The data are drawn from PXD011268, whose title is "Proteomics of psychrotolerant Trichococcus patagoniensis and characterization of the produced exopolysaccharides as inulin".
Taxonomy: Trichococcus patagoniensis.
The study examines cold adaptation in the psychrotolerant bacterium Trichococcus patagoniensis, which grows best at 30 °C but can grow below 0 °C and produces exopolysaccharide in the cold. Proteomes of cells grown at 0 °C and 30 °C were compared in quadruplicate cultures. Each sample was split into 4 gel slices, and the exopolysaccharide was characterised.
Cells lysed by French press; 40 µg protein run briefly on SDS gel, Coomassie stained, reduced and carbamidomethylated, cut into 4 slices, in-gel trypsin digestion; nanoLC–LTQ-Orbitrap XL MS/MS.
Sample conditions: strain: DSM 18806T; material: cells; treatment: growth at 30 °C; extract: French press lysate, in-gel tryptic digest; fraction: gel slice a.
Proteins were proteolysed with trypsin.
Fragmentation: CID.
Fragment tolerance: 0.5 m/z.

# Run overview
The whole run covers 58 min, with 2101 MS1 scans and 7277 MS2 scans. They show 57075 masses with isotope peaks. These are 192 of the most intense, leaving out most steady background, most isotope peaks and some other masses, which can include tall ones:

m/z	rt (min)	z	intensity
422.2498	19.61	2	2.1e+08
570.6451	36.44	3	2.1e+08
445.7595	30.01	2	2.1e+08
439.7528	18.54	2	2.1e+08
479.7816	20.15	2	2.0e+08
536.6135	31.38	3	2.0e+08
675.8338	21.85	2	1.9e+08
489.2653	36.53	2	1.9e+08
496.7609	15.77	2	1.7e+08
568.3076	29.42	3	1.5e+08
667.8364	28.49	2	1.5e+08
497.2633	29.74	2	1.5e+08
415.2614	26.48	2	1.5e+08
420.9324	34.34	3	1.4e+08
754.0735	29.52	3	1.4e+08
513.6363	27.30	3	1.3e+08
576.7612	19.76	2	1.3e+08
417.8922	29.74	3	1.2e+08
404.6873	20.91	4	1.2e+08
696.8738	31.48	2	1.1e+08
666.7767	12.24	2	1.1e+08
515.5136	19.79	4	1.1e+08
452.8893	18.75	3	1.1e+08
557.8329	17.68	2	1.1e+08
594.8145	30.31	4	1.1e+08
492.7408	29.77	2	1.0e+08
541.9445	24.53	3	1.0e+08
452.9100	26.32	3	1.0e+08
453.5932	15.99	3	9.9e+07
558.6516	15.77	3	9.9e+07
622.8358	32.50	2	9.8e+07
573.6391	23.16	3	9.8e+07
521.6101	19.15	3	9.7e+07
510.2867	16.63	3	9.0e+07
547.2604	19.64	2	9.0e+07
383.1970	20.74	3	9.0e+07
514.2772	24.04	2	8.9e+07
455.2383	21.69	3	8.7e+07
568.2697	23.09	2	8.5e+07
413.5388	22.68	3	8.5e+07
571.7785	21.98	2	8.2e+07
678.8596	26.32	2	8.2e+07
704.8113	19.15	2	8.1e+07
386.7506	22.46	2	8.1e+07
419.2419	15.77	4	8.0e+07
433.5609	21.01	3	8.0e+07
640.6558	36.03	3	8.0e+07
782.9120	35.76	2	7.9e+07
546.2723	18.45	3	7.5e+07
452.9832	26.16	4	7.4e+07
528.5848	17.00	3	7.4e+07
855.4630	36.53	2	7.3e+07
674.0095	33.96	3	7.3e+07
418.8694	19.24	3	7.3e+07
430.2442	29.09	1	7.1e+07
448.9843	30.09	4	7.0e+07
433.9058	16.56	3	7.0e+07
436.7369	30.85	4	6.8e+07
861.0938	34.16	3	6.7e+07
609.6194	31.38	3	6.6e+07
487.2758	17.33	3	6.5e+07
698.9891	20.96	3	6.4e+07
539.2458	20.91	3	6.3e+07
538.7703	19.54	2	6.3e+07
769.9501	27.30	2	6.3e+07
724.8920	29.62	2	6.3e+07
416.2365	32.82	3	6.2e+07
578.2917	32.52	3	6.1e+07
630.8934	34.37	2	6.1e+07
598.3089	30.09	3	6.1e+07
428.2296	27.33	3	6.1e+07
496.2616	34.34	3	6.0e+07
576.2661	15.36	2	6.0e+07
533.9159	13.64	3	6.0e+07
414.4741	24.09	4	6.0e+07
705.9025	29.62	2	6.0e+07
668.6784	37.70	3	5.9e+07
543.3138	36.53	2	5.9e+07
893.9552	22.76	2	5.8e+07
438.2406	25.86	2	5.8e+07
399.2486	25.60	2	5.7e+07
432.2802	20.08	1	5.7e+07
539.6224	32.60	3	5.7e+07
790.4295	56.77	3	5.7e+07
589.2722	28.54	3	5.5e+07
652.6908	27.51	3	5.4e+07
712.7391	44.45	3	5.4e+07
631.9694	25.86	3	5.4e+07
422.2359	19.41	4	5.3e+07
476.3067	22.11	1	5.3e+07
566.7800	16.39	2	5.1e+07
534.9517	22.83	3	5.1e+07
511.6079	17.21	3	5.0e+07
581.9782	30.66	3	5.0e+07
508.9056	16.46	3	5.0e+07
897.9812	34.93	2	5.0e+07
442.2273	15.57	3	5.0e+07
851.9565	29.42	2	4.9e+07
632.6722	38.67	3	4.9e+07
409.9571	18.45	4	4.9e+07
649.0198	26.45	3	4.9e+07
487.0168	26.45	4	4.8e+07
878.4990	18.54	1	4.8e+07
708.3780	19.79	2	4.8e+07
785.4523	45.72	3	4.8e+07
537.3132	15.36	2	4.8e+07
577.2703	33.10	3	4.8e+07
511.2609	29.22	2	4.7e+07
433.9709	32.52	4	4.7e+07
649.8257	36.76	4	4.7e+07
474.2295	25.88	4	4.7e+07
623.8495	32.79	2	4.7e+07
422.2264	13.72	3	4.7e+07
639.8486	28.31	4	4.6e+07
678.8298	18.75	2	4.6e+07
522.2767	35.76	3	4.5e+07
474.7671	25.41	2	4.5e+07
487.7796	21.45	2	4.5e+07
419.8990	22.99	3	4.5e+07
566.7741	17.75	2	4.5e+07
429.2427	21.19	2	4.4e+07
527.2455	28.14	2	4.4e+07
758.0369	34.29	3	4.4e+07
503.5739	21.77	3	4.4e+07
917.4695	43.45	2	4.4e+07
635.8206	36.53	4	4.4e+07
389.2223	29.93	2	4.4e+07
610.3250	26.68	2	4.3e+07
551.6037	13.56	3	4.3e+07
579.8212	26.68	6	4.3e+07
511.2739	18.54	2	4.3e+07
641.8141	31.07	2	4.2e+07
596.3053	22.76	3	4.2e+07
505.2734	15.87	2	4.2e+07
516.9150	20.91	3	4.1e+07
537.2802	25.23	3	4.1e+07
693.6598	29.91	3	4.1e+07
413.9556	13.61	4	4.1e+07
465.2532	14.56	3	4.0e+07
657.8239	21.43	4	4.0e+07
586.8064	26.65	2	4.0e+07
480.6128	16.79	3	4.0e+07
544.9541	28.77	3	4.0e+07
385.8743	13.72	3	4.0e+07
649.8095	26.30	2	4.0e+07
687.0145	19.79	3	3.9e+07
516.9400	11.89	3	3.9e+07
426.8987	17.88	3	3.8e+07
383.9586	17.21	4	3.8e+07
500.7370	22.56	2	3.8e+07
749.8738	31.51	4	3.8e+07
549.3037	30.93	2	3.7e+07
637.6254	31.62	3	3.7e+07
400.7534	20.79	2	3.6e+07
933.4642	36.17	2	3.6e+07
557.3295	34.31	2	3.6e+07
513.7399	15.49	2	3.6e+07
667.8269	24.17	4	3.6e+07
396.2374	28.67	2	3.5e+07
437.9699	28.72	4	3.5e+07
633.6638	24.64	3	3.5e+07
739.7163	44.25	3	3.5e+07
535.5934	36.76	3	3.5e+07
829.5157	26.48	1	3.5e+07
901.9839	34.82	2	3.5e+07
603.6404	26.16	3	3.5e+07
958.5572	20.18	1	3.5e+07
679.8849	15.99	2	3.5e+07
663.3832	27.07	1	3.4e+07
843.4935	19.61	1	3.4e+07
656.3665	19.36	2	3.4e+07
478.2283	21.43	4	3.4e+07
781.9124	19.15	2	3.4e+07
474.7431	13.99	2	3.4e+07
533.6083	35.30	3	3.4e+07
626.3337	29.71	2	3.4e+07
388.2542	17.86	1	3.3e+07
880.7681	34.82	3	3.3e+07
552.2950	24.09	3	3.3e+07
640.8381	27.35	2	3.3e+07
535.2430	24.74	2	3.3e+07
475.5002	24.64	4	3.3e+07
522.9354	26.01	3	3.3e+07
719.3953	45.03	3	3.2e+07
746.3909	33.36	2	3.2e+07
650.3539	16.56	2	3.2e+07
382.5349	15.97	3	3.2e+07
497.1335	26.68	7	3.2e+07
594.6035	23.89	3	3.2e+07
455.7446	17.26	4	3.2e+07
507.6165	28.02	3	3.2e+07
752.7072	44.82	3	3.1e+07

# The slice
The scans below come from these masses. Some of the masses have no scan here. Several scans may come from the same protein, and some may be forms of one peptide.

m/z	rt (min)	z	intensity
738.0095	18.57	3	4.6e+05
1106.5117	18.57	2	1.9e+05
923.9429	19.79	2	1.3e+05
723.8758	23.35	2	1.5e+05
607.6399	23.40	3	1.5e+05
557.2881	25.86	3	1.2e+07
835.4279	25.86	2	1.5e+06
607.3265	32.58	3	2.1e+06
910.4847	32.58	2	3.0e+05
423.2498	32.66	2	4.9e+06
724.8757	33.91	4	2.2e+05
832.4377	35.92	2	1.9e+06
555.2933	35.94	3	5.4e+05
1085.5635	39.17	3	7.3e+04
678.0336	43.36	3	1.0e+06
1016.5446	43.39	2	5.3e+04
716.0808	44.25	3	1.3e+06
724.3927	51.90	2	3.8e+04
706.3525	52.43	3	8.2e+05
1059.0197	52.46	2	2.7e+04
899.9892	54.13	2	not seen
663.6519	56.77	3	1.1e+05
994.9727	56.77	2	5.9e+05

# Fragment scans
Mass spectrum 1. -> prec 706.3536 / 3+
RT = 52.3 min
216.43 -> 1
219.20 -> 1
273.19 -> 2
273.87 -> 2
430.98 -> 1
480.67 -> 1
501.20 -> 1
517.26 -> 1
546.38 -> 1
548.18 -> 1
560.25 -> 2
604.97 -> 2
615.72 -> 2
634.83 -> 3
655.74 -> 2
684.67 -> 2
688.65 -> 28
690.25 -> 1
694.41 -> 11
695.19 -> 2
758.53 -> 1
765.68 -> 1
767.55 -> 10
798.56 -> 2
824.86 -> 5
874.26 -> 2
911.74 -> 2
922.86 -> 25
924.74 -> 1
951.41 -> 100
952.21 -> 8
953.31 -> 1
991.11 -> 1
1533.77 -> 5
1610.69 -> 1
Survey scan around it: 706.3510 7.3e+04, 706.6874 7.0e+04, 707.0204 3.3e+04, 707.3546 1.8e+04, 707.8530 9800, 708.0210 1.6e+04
Ions assigned:
1533.77: y13
767.55: y13^2+
824.86: y14^2+ +D
874.26: y15^2+ +V
922.86: y16^2+ +P
615.72: y16^3+
951.41: y17^2+ +G
634.83: y17^3+
273.19: b3 +SQG
Candidate: SQGPVDPFSFGNLDSFFKK [90%]
From: ATP-dependent Clp protease ATP-binding subunit ClpE (C8U37_10190, A0A2T5IR01)

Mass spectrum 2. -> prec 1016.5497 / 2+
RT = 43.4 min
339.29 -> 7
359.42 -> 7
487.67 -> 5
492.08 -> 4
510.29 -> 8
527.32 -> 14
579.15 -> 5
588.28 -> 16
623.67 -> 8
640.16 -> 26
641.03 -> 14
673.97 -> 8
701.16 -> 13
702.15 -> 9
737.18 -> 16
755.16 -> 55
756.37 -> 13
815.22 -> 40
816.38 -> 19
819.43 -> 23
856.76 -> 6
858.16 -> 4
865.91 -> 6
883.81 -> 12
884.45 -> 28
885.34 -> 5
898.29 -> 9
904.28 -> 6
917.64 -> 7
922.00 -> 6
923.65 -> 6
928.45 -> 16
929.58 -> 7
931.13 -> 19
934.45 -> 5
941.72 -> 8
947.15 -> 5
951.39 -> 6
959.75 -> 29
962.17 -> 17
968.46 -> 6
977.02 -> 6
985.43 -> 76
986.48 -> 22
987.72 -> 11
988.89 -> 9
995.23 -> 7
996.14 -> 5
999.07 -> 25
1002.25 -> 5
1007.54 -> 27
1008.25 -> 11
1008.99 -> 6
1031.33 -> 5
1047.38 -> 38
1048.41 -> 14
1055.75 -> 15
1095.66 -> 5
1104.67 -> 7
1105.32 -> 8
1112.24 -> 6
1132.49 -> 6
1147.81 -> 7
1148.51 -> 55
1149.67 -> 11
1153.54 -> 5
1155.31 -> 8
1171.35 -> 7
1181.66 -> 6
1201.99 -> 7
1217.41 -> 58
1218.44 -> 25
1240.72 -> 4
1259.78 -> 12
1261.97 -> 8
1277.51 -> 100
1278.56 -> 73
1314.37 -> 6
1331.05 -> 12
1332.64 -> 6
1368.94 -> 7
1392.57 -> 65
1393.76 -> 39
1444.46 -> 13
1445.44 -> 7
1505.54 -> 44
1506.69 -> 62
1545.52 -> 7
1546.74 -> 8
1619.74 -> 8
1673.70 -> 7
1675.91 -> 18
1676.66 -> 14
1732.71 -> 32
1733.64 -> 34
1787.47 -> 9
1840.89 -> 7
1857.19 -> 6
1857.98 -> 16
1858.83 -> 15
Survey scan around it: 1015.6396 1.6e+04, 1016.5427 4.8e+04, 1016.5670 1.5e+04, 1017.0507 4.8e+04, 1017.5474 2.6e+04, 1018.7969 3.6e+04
Ions assigned:
588.28: y5
701.16: y6 +L
815.22: y7 +N
928.45: y8 +I
985.43: y9 +G
1148.51: y10 +Y
1277.51: y11 +E
1392.57: y12 +D
1505.54: y13 +L
1675.91: y15 +GL
1732.71: y16 +G
931.13: y17^2+ +K
527.32: b7
640.16: b8 +L
755.16: b9 +D
1047.38: b11 +EY
1217.41: b13 +GI
1444.46: b15 +NL
1545.52: b16 +T
1673.70: b17 +Q
968.46: y9-17
737.18: b9-18
1314.37: b14-17
1840.89: b19-17
1007.54: precursor-18^2+
641.03: b8 isotope
816.38: y7 isotope
929.58: y8 isotope
986.48: y9 isotope
1048.41: b11 isotope
1149.67: y10 isotope
1218.44: b13 isotope
1278.56: y11 isotope
1393.76: y12 isotope
1445.44: b15 isotope
1733.64: y16 isotope
Candidate: GGGKGGLLDEYGINLTQLAR [99%]
From: ATP-dependent Clp protease ATP-binding subunit ClpE (C8U37_10190, A0A2T5IR01)

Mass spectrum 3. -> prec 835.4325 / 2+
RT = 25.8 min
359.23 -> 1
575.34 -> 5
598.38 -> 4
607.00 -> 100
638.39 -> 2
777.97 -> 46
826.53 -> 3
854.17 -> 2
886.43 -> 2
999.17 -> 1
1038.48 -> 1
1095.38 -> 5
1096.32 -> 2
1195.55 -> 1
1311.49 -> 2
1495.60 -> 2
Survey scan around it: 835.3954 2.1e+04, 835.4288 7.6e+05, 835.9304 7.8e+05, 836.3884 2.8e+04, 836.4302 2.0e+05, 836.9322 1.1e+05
Ions assigned:
359.23: y3 +IAR
575.34: y5 +SE
607.00: y11^2+
777.97: y15^2+
1095.38: b11
1311.49: b13 +SE
1495.60: b15 +IA
1195.55: y11-17
826.53: precursor-18^2+
1096.32: b11 isotope
Candidate: DGGIDPVIGRDSEIAR [90%]
From: ATP-dependent Clp protease ATP-binding subunit ClpE (C8U37_10190, A0A2T5IR01)

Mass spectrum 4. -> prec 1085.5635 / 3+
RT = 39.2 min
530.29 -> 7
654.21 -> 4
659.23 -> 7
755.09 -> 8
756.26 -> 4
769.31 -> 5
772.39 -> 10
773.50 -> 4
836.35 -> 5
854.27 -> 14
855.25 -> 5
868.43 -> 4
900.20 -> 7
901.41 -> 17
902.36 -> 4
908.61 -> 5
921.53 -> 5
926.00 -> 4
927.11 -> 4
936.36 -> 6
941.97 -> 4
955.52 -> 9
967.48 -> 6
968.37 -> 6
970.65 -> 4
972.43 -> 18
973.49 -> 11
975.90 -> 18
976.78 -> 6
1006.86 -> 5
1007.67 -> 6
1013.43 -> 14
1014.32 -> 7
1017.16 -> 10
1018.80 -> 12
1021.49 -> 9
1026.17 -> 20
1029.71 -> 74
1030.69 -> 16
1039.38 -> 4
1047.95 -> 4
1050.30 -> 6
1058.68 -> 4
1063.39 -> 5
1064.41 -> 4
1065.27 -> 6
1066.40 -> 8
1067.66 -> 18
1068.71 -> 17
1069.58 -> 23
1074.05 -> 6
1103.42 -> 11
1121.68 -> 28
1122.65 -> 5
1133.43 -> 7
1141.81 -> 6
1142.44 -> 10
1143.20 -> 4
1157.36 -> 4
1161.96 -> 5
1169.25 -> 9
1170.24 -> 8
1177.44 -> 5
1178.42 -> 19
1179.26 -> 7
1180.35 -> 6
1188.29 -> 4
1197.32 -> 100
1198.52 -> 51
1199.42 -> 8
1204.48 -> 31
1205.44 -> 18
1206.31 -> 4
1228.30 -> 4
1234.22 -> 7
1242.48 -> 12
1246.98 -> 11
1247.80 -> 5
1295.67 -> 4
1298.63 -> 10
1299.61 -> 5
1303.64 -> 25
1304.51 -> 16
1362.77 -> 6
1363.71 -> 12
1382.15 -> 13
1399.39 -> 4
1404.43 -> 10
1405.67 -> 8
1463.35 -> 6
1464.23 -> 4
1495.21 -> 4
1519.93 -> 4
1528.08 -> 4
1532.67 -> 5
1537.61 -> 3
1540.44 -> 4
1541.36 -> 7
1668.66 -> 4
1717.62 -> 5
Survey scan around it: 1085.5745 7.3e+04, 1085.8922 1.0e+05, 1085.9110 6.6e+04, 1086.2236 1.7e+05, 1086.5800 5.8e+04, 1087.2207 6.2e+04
Ions assigned:
530.29: y4
659.23: y5 +E
772.39: y6 +I
901.41: y7 +E
972.43: y8 +A
1103.42: y9 +M
1204.48: y10 +T
1303.64: y11 +V
1532.67: y13 +QT
1029.71: y18^2+
1121.68: y20^2+ +AL
1178.42: y21^2+ +L
1246.98: y22^2+ +H
1382.15: y25^2+ +GVN
1463.35: y26^2+ +Y
1018.80: y27^3+ +E
1013.43: b9
769.31: b14^2+
926.00: b17^2+ +QGQ
1026.17: b19^2+ +TV
1142.44: b21^2+ +TM
1242.48: b23^2+ +AE
1298.63: b24^2+ +I
955.52: y8-17
1017.16: b19-18^2+
1067.66: b20-18^2+
1169.25: y21-18^2+ or b22-17^2+
773.50: y6 isotope
902.36: y7 isotope
973.49: y8 isotope
1014.32: b9 isotope
1205.44: y10 isotope
1304.51: y11 isotope
Candidate: SLEYGVNHLALPKDQGQTVTMAEIEQNIR [99%]
From: Carbamoyl-phosphate synthase large subunit (C8U37_11389, A0A2T5IIM5)

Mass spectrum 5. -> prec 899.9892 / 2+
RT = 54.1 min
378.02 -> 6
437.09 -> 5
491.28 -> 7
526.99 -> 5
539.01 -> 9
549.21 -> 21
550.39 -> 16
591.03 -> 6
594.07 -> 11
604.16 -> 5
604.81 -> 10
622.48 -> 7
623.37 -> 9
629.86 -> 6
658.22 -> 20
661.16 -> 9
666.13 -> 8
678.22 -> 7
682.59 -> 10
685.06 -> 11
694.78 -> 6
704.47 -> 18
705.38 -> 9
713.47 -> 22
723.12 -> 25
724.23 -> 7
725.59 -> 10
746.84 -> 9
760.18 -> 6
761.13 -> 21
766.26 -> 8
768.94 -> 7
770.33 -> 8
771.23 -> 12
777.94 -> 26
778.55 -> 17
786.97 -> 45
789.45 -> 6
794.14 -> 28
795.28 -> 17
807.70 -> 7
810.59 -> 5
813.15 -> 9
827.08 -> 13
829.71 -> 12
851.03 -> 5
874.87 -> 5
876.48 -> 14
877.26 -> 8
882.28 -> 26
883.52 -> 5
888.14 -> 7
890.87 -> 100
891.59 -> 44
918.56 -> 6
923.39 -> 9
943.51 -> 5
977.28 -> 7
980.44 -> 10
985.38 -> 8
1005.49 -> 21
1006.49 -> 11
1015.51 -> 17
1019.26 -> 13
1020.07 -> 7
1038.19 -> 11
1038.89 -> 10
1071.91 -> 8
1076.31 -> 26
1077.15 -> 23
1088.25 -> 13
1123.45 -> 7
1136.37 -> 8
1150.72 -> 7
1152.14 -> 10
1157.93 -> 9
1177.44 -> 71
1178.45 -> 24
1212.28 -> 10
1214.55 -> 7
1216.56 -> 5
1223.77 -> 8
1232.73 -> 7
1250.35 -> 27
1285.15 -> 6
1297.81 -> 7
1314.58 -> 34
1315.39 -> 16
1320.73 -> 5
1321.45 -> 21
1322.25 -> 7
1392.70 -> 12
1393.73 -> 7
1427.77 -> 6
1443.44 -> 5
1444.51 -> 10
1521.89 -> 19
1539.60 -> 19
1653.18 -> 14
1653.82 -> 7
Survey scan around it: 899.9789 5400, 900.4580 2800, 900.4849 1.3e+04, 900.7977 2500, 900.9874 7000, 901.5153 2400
Ions assigned:
549.21: y5
761.13: y7 +LV
876.48: y8 +D
1005.49: y9 +E
1076.31: y10 +A
1177.44: y11 +T
1314.58: y12 +H
1443.44: y13 +E
786.97: y14^2+ +E
723.12: b6
794.14: b7 +A
923.39: b8 +E
1038.19: b9 +D
1250.35: b11 +LV
1321.45: b12 +A
1392.70: b13 +A
1539.60: b14 +F
604.16: b5-18
594.07: a5
766.26: a7
1123.45: a10
890.87: precursor-18^2+
891.59: precursor-17^2+
724.23: b6 isotope
795.28: b7 isotope
1006.49: y9 isotope
1178.45: y11 isotope
1315.39: y12 isotope
1322.25: b12 isotope
1393.73: b13 isotope
Candidate: LLEEHTAEDLVAAFLK [99%]
From: DEAD-box ATP-dependent RNA helicase CshA (cshA, A0A2T5IF61)

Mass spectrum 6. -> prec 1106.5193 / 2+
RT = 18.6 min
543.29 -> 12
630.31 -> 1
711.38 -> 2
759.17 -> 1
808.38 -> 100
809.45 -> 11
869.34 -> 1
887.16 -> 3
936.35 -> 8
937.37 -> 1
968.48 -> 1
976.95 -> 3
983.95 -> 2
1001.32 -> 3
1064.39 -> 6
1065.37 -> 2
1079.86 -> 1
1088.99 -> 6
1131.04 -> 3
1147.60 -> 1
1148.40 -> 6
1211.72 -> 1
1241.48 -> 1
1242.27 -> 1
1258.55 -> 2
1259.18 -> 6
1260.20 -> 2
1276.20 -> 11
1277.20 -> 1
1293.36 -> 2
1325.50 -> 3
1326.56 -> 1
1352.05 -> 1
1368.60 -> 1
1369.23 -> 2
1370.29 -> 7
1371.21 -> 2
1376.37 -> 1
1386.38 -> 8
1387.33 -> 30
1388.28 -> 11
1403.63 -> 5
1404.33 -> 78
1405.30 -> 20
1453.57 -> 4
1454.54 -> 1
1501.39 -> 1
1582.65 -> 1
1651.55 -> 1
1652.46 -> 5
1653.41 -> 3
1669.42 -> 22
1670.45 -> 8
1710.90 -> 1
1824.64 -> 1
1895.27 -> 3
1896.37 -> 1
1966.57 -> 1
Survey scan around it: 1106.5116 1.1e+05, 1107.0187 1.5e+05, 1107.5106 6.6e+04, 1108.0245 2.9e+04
Ions assigned:
543.29: y5
711.38: y7 +PA
808.38: y8 +P
936.35: y9 +Q
1064.39: y10 +Q
1325.50: y12 +NF
1453.57: y13 +Q
976.95: y17^2+
887.16: b7
1001.32: b8 +N
1148.40: b9 +F
1276.20: b10 +Q
1404.33: b11 +Q
1669.42: b14 +PPA
1258.55: b10-18
1259.18: b10-17
1386.38: b11-18
1387.33: b11-17
1652.46: b14-17
809.45: y8 isotope
937.37: y9 isotope
1065.37: y10 isotope
1260.20: b10-17 isotope
1277.20: b10 isotope
1326.56: y12 isotope
1388.28: b11-17 isotope
1405.30: b11 isotope
1454.54: y13 isotope
1653.41: b14-17 isotope
1670.45: b14 isotope
Candidate: MQQNQEQNFQQPPAPEAAR [99%]
From: ATP-dependent Clp protease ATP-binding subunit ClpE (C8U37_10190, A0A2T5IR01)

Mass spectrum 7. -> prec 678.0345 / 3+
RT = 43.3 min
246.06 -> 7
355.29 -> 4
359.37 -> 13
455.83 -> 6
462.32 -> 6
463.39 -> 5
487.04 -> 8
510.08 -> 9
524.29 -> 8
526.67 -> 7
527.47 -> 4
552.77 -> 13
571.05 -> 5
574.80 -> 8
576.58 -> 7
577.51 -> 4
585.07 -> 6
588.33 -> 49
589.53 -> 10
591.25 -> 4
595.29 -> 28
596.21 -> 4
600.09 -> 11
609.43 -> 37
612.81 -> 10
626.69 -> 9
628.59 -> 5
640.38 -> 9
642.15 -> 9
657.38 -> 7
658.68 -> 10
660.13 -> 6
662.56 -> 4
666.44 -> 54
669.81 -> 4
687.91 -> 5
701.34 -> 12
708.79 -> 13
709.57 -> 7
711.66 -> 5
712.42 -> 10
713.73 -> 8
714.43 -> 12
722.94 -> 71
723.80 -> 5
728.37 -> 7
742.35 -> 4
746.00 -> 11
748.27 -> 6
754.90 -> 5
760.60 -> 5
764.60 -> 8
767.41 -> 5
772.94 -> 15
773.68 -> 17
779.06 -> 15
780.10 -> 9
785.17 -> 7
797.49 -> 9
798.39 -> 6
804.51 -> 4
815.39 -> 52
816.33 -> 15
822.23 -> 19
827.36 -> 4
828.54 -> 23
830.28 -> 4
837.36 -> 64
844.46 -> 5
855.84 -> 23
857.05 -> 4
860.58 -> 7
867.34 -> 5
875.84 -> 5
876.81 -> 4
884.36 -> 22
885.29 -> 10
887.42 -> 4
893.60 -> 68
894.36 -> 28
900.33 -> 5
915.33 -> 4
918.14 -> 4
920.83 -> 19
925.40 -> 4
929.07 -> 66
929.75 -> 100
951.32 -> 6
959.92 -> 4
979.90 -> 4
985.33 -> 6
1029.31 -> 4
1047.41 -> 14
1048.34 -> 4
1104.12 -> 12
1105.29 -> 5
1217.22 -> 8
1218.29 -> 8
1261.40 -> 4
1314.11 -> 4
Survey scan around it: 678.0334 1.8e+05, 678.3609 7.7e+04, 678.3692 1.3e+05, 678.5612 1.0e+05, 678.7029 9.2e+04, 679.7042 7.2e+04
Same neutral mass as scan 2, at another charge and at about the same time. Shared peaks include that scan's b8, b11, y5, y6 and y7.
Ions assigned:
246.06: y2 +AR
588.33: y5 +TQL
701.34: y6 +L
815.39: y7 +N
574.80: y10^2+ +YGI
640.38: b8
884.36: b10 +DE
1047.41: b11 +Y
524.29: b11^2+
552.77: b12^2+ +G
609.43: b13^2+ +I
666.44: b14^2+ +N
722.94: b15^2+ +L
773.68: b16^2+ +T
837.36: b17^2+ +Q
893.60: b18^2+ +L
929.75: b19^2+ +A
828.54: b17-18^2+
589.53: y5 isotope
816.33: y7 isotope
885.29: b10 isotope
1048.34: b11 isotope
Candidate: GGGKGGLLDEYGINLTQLAR [99%]
From: ATP-dependent Clp protease ATP-binding subunit ClpE (C8U37_10190, A0A2T5IR01)

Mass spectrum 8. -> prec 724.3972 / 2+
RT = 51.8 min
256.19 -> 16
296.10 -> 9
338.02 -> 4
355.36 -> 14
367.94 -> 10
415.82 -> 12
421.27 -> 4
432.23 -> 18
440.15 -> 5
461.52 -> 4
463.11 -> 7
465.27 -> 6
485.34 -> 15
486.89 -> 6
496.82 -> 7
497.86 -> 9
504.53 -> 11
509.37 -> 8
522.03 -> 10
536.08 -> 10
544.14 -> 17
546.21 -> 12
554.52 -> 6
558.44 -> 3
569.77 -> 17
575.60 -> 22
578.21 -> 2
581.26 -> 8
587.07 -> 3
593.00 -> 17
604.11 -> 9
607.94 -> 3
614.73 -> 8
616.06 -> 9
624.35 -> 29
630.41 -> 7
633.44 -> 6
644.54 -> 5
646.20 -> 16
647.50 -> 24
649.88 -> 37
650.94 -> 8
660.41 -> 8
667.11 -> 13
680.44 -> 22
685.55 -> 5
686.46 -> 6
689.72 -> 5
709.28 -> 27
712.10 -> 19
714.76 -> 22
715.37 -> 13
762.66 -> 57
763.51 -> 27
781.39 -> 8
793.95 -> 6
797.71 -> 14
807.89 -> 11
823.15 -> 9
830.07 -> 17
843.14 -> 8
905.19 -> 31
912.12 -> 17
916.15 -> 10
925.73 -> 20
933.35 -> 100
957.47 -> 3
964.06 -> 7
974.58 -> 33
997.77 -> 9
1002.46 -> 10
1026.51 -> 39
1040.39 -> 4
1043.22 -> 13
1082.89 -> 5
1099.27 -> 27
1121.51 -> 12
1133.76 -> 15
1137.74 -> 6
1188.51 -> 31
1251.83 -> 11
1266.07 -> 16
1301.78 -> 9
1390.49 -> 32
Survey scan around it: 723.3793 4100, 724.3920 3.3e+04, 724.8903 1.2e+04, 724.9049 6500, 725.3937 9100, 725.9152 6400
Ions assigned:
536.08: y4
933.35: y8
1133.76: y10 +AE
624.35: y11^2+ +N
912.12: b9
1188.51: b11 +YL
367.94: b4-18
667.11: b7-18
781.39: b8-17
715.37: precursor-18^2+
Candidate: EANAEGILNYLLK [65%]
From: DNA topoisomerase 4 subunit A (parC, A0A2T5IKW7), if the peptide is right

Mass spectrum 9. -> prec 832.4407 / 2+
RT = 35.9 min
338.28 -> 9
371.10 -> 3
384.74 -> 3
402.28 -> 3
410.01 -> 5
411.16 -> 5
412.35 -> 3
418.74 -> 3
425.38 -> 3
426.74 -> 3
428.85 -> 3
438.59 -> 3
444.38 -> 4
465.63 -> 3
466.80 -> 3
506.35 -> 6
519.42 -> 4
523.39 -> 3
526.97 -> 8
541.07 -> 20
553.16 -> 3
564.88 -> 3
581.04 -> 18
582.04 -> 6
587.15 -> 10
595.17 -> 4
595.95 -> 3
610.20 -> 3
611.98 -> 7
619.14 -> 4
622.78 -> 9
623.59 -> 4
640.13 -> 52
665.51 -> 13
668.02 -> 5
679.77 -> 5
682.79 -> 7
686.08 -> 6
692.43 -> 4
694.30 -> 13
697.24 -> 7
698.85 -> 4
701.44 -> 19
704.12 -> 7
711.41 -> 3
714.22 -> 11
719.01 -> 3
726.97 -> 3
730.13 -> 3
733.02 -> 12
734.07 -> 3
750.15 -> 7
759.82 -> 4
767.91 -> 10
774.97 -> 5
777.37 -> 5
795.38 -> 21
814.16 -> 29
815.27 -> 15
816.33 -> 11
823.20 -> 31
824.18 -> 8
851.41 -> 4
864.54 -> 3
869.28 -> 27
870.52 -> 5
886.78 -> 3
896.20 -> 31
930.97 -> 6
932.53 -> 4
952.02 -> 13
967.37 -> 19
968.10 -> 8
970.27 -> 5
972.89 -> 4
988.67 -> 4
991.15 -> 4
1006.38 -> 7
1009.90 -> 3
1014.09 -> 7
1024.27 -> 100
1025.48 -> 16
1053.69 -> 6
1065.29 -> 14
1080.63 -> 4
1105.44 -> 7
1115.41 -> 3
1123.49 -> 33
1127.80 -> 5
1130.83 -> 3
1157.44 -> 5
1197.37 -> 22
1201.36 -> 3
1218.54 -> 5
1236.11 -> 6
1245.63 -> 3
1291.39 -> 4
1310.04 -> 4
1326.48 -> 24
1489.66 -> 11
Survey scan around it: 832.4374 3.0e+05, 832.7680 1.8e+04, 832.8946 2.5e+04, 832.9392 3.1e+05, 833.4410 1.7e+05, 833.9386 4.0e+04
Ions assigned:
338.28: y2 +YR
581.04: y4 +NE
694.30: y5 +L
795.38: y6 +T
896.20: y7 +T
967.37: y8 +A
1024.27: y9 +G
1123.49: y10 +V
541.07: b5
640.13: b6 +V
697.24: b7 +G
869.28: b9 +AT
970.27: b10 +T
1197.37: b12 +LN
1326.48: b13 +E
1489.66: b14 +Y
1006.38: y9-18
1105.44: y10-18
1218.54: y11-18
410.01: b4-18
750.15: b8-18
851.41: b9-18
1065.29: b11-18
823.20: precursor-18^2+
582.04: y4 isotope
Candidate: GELQLVGATTLNEYR [99%]
From: ATP-dependent Clp protease ATP-binding subunit ClpE (C8U37_10190, A0A2T5IR01)

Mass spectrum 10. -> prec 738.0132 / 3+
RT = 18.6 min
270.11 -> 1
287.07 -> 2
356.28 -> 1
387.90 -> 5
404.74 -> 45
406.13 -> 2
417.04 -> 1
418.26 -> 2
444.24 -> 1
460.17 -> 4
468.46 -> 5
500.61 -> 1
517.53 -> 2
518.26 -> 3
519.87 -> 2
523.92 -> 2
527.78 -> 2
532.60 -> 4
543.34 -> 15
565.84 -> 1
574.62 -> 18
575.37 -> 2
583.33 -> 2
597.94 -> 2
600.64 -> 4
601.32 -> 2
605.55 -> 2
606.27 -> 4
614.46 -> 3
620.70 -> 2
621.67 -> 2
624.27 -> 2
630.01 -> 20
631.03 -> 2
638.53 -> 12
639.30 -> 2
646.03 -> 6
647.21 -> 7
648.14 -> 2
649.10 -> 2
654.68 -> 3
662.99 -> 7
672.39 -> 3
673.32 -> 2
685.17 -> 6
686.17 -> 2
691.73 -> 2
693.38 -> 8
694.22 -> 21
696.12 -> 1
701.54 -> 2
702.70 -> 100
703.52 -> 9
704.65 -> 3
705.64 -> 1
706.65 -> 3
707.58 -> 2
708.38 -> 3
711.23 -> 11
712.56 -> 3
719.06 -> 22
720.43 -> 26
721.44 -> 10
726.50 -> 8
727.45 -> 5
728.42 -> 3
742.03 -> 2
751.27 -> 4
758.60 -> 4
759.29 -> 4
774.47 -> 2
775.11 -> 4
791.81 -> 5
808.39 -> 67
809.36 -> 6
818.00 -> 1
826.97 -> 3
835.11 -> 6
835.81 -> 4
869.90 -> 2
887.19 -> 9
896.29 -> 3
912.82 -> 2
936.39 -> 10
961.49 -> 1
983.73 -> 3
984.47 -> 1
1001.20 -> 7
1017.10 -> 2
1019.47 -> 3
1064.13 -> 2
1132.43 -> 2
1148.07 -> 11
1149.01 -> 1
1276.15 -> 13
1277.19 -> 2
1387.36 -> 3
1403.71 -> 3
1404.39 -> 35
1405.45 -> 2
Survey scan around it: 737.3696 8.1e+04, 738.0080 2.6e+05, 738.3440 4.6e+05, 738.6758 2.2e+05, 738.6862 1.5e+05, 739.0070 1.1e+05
The same neutral mass as scan 6, in a different charge state and at about the same time. The peaks in common include that scan's b8, b9, b10, b11, y5, y7, y8 and y9.
Ions assigned:
543.34: y5
711.23: y7 +PA
808.39: y8 +P
404.74: y8^2+
936.39: y9 +Q
532.60: y10^2+ +Q
606.27: y11^2+ +F
791.81: y14^2+ +EQN
912.82: y16^2+ +NQ
387.90: b3 +MQQ
630.01: b5 +NQ
759.29: b6 +E
887.19: b7 +Q
1001.20: b8 +N
1148.07: b9 +F
574.62: b9^2+
1276.15: b10 +Q
638.53: b10^2+
1404.39: b11 +Q
702.70: b11^2+
751.27: b12^2+ +P
983.73: b17^2+
1019.47: b18^2+ +A
693.38: y7-18 or b11-18^2+
631.03: b5 isotope
809.36: y8 isotope
1149.01: b9 isotope
1277.19: b10 isotope
1405.45: b11 isotope
Candidate: MQQNQEQNFQQPPAPEAAR [99%]
From: ATP-dependent Clp protease ATP-binding subunit ClpE (C8U37_10190, A0A2T5IR01)

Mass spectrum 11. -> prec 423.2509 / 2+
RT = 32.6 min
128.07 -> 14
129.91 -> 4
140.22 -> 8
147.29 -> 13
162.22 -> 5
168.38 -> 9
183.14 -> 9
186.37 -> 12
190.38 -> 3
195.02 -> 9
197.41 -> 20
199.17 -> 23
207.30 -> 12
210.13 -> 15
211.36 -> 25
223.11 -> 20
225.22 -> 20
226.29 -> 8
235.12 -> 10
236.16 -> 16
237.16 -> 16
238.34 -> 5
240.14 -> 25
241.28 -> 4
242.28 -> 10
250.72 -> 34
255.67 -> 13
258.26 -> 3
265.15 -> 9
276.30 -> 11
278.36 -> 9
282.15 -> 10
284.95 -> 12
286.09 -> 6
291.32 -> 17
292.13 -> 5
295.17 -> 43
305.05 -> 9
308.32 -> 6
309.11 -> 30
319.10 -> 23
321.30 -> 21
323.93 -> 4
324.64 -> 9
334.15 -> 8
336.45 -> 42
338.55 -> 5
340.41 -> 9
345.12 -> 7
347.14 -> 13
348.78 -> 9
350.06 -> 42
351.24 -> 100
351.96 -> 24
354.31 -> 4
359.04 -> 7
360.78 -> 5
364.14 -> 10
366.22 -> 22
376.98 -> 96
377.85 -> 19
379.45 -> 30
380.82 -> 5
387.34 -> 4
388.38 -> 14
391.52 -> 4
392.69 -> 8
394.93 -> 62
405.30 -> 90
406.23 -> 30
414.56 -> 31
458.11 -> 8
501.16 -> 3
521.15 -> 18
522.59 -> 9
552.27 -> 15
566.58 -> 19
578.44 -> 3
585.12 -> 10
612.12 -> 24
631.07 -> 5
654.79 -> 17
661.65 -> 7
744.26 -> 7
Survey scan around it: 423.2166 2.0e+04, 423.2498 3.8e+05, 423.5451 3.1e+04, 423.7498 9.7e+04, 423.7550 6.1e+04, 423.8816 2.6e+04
Ions assigned: no assignments
Candidate: unidentified

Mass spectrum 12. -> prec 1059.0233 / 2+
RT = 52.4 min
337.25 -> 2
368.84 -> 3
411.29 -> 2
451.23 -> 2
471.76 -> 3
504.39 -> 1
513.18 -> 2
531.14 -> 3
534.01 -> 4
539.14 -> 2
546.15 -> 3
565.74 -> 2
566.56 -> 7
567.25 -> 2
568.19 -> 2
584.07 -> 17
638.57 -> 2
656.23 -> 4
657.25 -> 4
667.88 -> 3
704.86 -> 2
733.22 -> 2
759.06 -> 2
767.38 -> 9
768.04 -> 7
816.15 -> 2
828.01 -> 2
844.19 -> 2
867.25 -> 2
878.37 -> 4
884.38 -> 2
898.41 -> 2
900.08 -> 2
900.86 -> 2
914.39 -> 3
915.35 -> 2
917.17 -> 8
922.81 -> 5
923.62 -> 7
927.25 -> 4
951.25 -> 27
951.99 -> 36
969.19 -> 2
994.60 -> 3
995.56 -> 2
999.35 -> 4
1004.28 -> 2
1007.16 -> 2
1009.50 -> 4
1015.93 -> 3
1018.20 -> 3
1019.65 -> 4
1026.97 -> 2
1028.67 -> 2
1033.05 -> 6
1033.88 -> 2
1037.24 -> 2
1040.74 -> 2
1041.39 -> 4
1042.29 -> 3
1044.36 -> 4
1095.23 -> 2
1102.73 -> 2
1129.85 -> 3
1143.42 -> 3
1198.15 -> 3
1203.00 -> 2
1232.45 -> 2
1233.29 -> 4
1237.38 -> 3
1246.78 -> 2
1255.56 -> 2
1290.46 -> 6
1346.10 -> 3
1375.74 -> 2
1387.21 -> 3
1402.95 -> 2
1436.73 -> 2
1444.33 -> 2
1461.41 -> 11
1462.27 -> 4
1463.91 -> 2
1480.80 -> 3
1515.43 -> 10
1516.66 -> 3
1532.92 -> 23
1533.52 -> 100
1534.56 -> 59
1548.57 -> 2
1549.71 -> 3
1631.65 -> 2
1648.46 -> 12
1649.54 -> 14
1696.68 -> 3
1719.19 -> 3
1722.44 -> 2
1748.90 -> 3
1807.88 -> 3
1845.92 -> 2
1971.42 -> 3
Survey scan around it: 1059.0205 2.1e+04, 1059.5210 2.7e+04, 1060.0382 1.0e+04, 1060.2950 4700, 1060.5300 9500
Same neutral mass as scan 1, in a different charge state and at about the same time. The peaks in common include scan 1's y13, y13^2+, y16^2+ and y17^2+.
Ions assigned:
656.23: y5
1533.52: y13
767.38: y13^2+
1648.46: y14 +D
922.81: y16^2+ +PV
951.25: y17^2+ +G
584.07: b6
1233.29: b12
1461.41: b14 +LD
1037.24: y9-18
1515.43: y13-18
1044.36: b10-18
1462.27: b14 isotope
1534.56: y13 isotope
1649.54: y14 isotope
Candidate: SQGPVDPFSFGNLDSFFKK [99%]
From: ATP-dependent Clp protease ATP-binding subunit ClpE (C8U37_10190, A0A2T5IR01)

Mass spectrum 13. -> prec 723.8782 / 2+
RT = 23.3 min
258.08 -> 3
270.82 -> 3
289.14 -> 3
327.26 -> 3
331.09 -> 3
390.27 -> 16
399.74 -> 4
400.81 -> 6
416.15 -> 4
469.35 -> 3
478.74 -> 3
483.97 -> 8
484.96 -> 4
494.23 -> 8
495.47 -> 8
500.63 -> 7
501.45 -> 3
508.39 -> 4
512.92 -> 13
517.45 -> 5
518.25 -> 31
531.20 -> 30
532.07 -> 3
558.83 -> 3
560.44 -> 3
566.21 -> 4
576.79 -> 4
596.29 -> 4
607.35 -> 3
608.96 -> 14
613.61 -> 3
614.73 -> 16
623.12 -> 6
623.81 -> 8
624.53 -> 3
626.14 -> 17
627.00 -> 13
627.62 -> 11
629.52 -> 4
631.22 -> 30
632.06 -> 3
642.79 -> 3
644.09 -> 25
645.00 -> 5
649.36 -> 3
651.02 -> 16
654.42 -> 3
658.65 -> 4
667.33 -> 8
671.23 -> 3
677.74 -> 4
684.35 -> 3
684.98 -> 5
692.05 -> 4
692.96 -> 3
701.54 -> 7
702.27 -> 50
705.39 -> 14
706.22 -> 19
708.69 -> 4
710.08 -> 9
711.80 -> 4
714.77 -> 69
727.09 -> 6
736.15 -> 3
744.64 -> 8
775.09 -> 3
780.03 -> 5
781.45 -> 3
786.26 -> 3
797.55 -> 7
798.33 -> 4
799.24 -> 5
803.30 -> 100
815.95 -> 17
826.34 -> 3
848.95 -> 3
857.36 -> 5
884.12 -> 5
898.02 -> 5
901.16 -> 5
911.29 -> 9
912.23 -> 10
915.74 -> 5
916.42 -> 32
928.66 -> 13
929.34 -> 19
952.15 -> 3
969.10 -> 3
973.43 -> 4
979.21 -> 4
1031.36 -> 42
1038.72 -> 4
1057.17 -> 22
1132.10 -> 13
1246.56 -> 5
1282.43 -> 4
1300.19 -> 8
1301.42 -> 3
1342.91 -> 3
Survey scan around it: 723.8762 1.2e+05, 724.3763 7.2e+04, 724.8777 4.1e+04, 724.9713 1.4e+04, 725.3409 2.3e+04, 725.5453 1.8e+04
Ions assigned:
390.27: y3 +NEK
518.25: y4 +Q
631.22: y5 +L
702.27: y6 +A
803.30: y7 +T
916.42: y8 +I
1031.36: y9 +D
1246.56: y11 +NT
623.81: y11^2+
667.33: y12^2+ +S
416.15: b4
531.20: b5 +D
644.09: b6 +I
929.34: b9 +TAL
258.08: y2-18
786.26: y7-17
614.73: y11-18^2+
512.92: b5-18
626.14: b6-18
799.24: b8-17
911.29: b9-18
912.23: b9-17
1282.43: b12-18
714.77: precursor-18^2+
532.07: b5 isotope
632.06: y5 isotope
645.00: b6 isotope
Candidate: LSNTDITALQNEK [99%]
From: DNA topoisomerase 4 subunit A (parC, A0A2T5IKW7)

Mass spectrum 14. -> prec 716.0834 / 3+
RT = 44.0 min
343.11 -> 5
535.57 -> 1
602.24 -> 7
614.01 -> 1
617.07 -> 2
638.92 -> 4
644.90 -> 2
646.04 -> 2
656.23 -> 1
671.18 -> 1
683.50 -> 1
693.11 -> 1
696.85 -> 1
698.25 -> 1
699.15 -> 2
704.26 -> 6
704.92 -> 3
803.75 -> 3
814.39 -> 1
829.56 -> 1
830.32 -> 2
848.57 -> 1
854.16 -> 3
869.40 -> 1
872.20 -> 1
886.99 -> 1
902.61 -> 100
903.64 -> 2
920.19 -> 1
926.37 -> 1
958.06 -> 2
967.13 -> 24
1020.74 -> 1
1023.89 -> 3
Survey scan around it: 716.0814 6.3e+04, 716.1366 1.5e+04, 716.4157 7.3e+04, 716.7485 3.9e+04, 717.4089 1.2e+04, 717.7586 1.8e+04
Ions assigned:
803.75: y14^2+
854.16: y15^2+ +T
902.61: y16^2+ +P
602.24: y16^3+
967.13: y17^2+ +E
343.11: b3 +VNE
958.06: y17-18^2+
Candidate: VNEPTPEQTLIILQGIRPK [90%]
From: ATP-dependent Clp protease ATP-binding subunit ClpE (C8U37_10190, A0A2T5IR01)

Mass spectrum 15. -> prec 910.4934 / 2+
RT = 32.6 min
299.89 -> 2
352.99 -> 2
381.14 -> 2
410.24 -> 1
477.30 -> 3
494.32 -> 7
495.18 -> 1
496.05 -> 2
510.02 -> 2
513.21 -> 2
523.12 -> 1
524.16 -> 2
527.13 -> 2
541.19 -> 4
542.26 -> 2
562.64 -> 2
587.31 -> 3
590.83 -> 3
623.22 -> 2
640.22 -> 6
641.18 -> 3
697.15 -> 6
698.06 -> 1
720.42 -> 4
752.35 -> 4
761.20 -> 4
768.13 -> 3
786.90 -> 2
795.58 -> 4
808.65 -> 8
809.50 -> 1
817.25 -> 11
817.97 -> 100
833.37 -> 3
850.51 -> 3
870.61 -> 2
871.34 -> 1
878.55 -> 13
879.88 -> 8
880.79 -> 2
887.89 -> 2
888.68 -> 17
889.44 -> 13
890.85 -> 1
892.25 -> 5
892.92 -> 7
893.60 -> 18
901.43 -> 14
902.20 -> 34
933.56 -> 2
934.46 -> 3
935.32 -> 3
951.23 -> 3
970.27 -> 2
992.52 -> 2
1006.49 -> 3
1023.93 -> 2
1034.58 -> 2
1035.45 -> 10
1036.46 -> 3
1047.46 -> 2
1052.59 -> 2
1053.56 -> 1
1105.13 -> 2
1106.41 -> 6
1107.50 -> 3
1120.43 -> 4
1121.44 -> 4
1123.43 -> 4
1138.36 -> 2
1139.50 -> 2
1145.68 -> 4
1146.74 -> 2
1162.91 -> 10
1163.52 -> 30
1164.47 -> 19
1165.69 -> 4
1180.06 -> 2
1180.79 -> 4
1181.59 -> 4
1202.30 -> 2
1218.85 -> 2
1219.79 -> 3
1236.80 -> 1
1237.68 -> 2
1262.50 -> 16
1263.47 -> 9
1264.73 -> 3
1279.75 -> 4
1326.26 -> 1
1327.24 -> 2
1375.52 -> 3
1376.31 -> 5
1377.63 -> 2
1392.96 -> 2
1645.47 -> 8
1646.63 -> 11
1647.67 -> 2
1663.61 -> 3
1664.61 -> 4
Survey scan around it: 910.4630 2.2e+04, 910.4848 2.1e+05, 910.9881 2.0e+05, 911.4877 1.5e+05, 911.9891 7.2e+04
Compared with scan 9, this peptide measures about 156.11 Da heavier. Recurring here: that scan's b5, b6 and b7. Moved by the same mass: that scan's b14 to 1645.47 (b15 here), y2 to 494.32 (y3 here), y6 to 951.23 (y7 here), y8 to 1123.43 (y9 here).
Ions assigned:
494.32: y3 +YRR
951.23: y7
1123.43: y9 +AT
590.83: y10^2+ +G
817.25: y14^2+
299.89: b3 +GEL
541.19: b5 +QL
640.22: b6 +V
697.15: b7 +G
768.13: b8 +A
1645.47: b15
833.37: y6-17
934.46: y7-17
1035.45: y8-17
1106.41: y9-17
1163.52: y10-17
1262.50: y11-17
1375.52: y12-17
901.43: precursor-18^2+
902.20: precursor-17^2+
495.18: y3 isotope
641.18: b6 isotope
698.06: b7 isotope
1036.46: y8-17 isotope
1107.50: y9-17 isotope
1164.47: y10-17 isotope
1263.47: y11-17 isotope
Candidate: GELQLVGATTLNEYRR [99%]
From: ATP-dependent Clp protease ATP-binding subunit ClpE (C8U37_10190, A0A2T5IR01)

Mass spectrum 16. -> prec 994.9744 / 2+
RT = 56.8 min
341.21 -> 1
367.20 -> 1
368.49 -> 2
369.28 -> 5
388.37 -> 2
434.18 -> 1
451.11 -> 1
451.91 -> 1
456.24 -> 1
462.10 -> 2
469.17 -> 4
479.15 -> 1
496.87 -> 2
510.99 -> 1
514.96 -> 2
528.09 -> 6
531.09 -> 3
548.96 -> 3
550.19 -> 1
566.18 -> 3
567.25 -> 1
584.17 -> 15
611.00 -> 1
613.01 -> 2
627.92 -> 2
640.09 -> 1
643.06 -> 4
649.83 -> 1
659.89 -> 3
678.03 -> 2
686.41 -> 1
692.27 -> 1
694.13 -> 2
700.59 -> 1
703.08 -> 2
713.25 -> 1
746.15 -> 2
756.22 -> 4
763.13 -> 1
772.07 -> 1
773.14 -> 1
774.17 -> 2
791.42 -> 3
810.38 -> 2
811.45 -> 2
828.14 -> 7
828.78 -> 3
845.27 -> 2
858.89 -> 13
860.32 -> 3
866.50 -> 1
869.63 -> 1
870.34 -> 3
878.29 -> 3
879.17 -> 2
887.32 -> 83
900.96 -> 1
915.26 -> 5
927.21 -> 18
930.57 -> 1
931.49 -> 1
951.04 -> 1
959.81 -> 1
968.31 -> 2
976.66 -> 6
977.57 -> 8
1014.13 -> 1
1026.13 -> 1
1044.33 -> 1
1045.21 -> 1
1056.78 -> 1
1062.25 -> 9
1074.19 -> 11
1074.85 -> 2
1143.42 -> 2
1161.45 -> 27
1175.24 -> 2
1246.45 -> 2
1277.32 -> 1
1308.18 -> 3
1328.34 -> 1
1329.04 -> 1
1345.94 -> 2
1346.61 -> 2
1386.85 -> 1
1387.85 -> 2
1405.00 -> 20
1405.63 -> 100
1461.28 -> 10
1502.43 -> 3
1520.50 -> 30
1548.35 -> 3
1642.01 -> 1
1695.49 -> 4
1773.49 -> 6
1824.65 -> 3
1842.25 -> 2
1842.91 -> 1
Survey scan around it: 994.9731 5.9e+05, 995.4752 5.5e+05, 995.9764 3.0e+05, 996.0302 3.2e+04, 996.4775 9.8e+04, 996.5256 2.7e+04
Against scan 12, this peptide measures about 128.10 Da lighter. The peaks in common include that scan's b6 and b14. Moved by the same mass, divided by the ion's charge: that scan's y5 to 528.09 (y4 here), y13 to 1405.63 (y12 here), y13^2+ to 703.08 (y12^2+ here), y14 to 1520.50 (y13 here), y16^2+ to 858.89 (y15^2+ here).
Ions assigned:
528.09: y4
643.06: y5 +D
756.22: y6 +L
870.34: y7 +N
927.21: y8 +G
1074.19: y9 +F
1161.45: y10 +S
1405.63: y12 +PF
703.08: y12^2+
1520.50: y13 +D
858.89: y15^2+ +PV
1773.49: y16 +G
887.32: y16^2+
469.17: b5
584.17: b6 +D
828.14: b8 +PF
915.26: b9 +S
1062.25: b10 +F
1461.28: b14
1548.35: b15 +S
1695.49: b16 +F
1143.42: y10-18
1502.43: y13-18
878.29: y16-18^2+
566.18: b6-18
1824.65: b17-18
567.25: b6-18 isotope
Candidate: SQGPVDPFSFGNLDSFFK [99%]
From: ATP-dependent Clp protease ATP-binding subunit ClpE (C8U37_10190, A0A2T5IR01)

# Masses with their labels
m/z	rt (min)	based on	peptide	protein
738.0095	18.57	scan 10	MQQNQEQNFQQPPAPEAAR	ATP-dependent Clp protease ATP-binding subunit ClpE (A0A2T5IR01)
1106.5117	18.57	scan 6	MQQNQEQNFQQPPAPEAAR	ATP-dependent Clp protease ATP-binding subunit ClpE (A0A2T5IR01)
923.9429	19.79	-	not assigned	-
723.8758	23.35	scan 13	LSNTDITALQNEK	parC
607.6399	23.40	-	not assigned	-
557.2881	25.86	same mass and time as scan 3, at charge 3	DGGIDPVIGRDSEIAR	ATP-dependent Clp protease ATP-binding subunit ClpE (A0A2T5IR01)
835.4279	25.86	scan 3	DGGIDPVIGRDSEIAR	ATP-dependent Clp protease ATP-binding subunit ClpE (A0A2T5IR01)
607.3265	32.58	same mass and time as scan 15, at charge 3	GELQLVGATTLNEYRR	ATP-dependent Clp protease ATP-binding subunit ClpE (A0A2T5IR01)
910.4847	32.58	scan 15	GELQLVGATTLNEYRR	ATP-dependent Clp protease ATP-binding subunit ClpE (A0A2T5IR01)
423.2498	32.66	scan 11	not assigned	-
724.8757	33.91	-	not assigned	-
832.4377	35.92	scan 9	GELQLVGATTLNEYR	ATP-dependent Clp protease ATP-binding subunit ClpE (A0A2T5IR01)
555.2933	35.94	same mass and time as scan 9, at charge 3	GELQLVGATTLNEYR	ATP-dependent Clp protease ATP-binding subunit ClpE (A0A2T5IR01)
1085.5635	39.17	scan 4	SLEYGVNHLALPKDQGQTVTMAEIEQNIR	Carbamoyl-phosphate synthase large subunit (A0A2T5IIM5)
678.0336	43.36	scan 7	GGGKGGLLDEYGINLTQLAR	ATP-dependent Clp protease ATP-binding subunit ClpE (A0A2T5IR01)
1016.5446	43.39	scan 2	GGGKGGLLDEYGINLTQLAR	ATP-dependent Clp protease ATP-binding subunit ClpE (A0A2T5IR01)
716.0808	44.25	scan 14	VNEPTPEQTLIILQGIRPK	ATP-dependent Clp protease ATP-binding subunit ClpE (A0A2T5IR01)
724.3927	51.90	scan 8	EANAEGILNYLLK (uncertain)	parC, if the peptide is right
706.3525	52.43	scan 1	SQGPVDPFSFGNLDSFFKK	ATP-dependent Clp protease ATP-binding subunit ClpE (A0A2T5IR01)
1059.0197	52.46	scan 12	SQGPVDPFSFGNLDSFFKK	ATP-dependent Clp protease ATP-binding subunit ClpE (A0A2T5IR01)
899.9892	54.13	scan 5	LLEEHTAEDLVAAFLK	cshA
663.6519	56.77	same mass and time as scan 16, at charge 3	SQGPVDPFSFGNLDSFFK	ATP-dependent Clp protease ATP-binding subunit ClpE (A0A2T5IR01)
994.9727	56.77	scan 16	SQGPVDPFSFGNLDSFFK	ATP-dependent Clp protease ATP-binding subunit ClpE (A0A2T5IR01)

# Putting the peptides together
- Scans 1, 2, 3, 6, 7, 9, 10, 12, 14, 15 and 16: 8 peptides of ATP-dependent Clp protease ATP-binding subunit ClpE (C8U37_10190, A0A2T5IR01). These scans cover residues 50-87, 91-126, 242-257 and 273-291 of its 732 residues.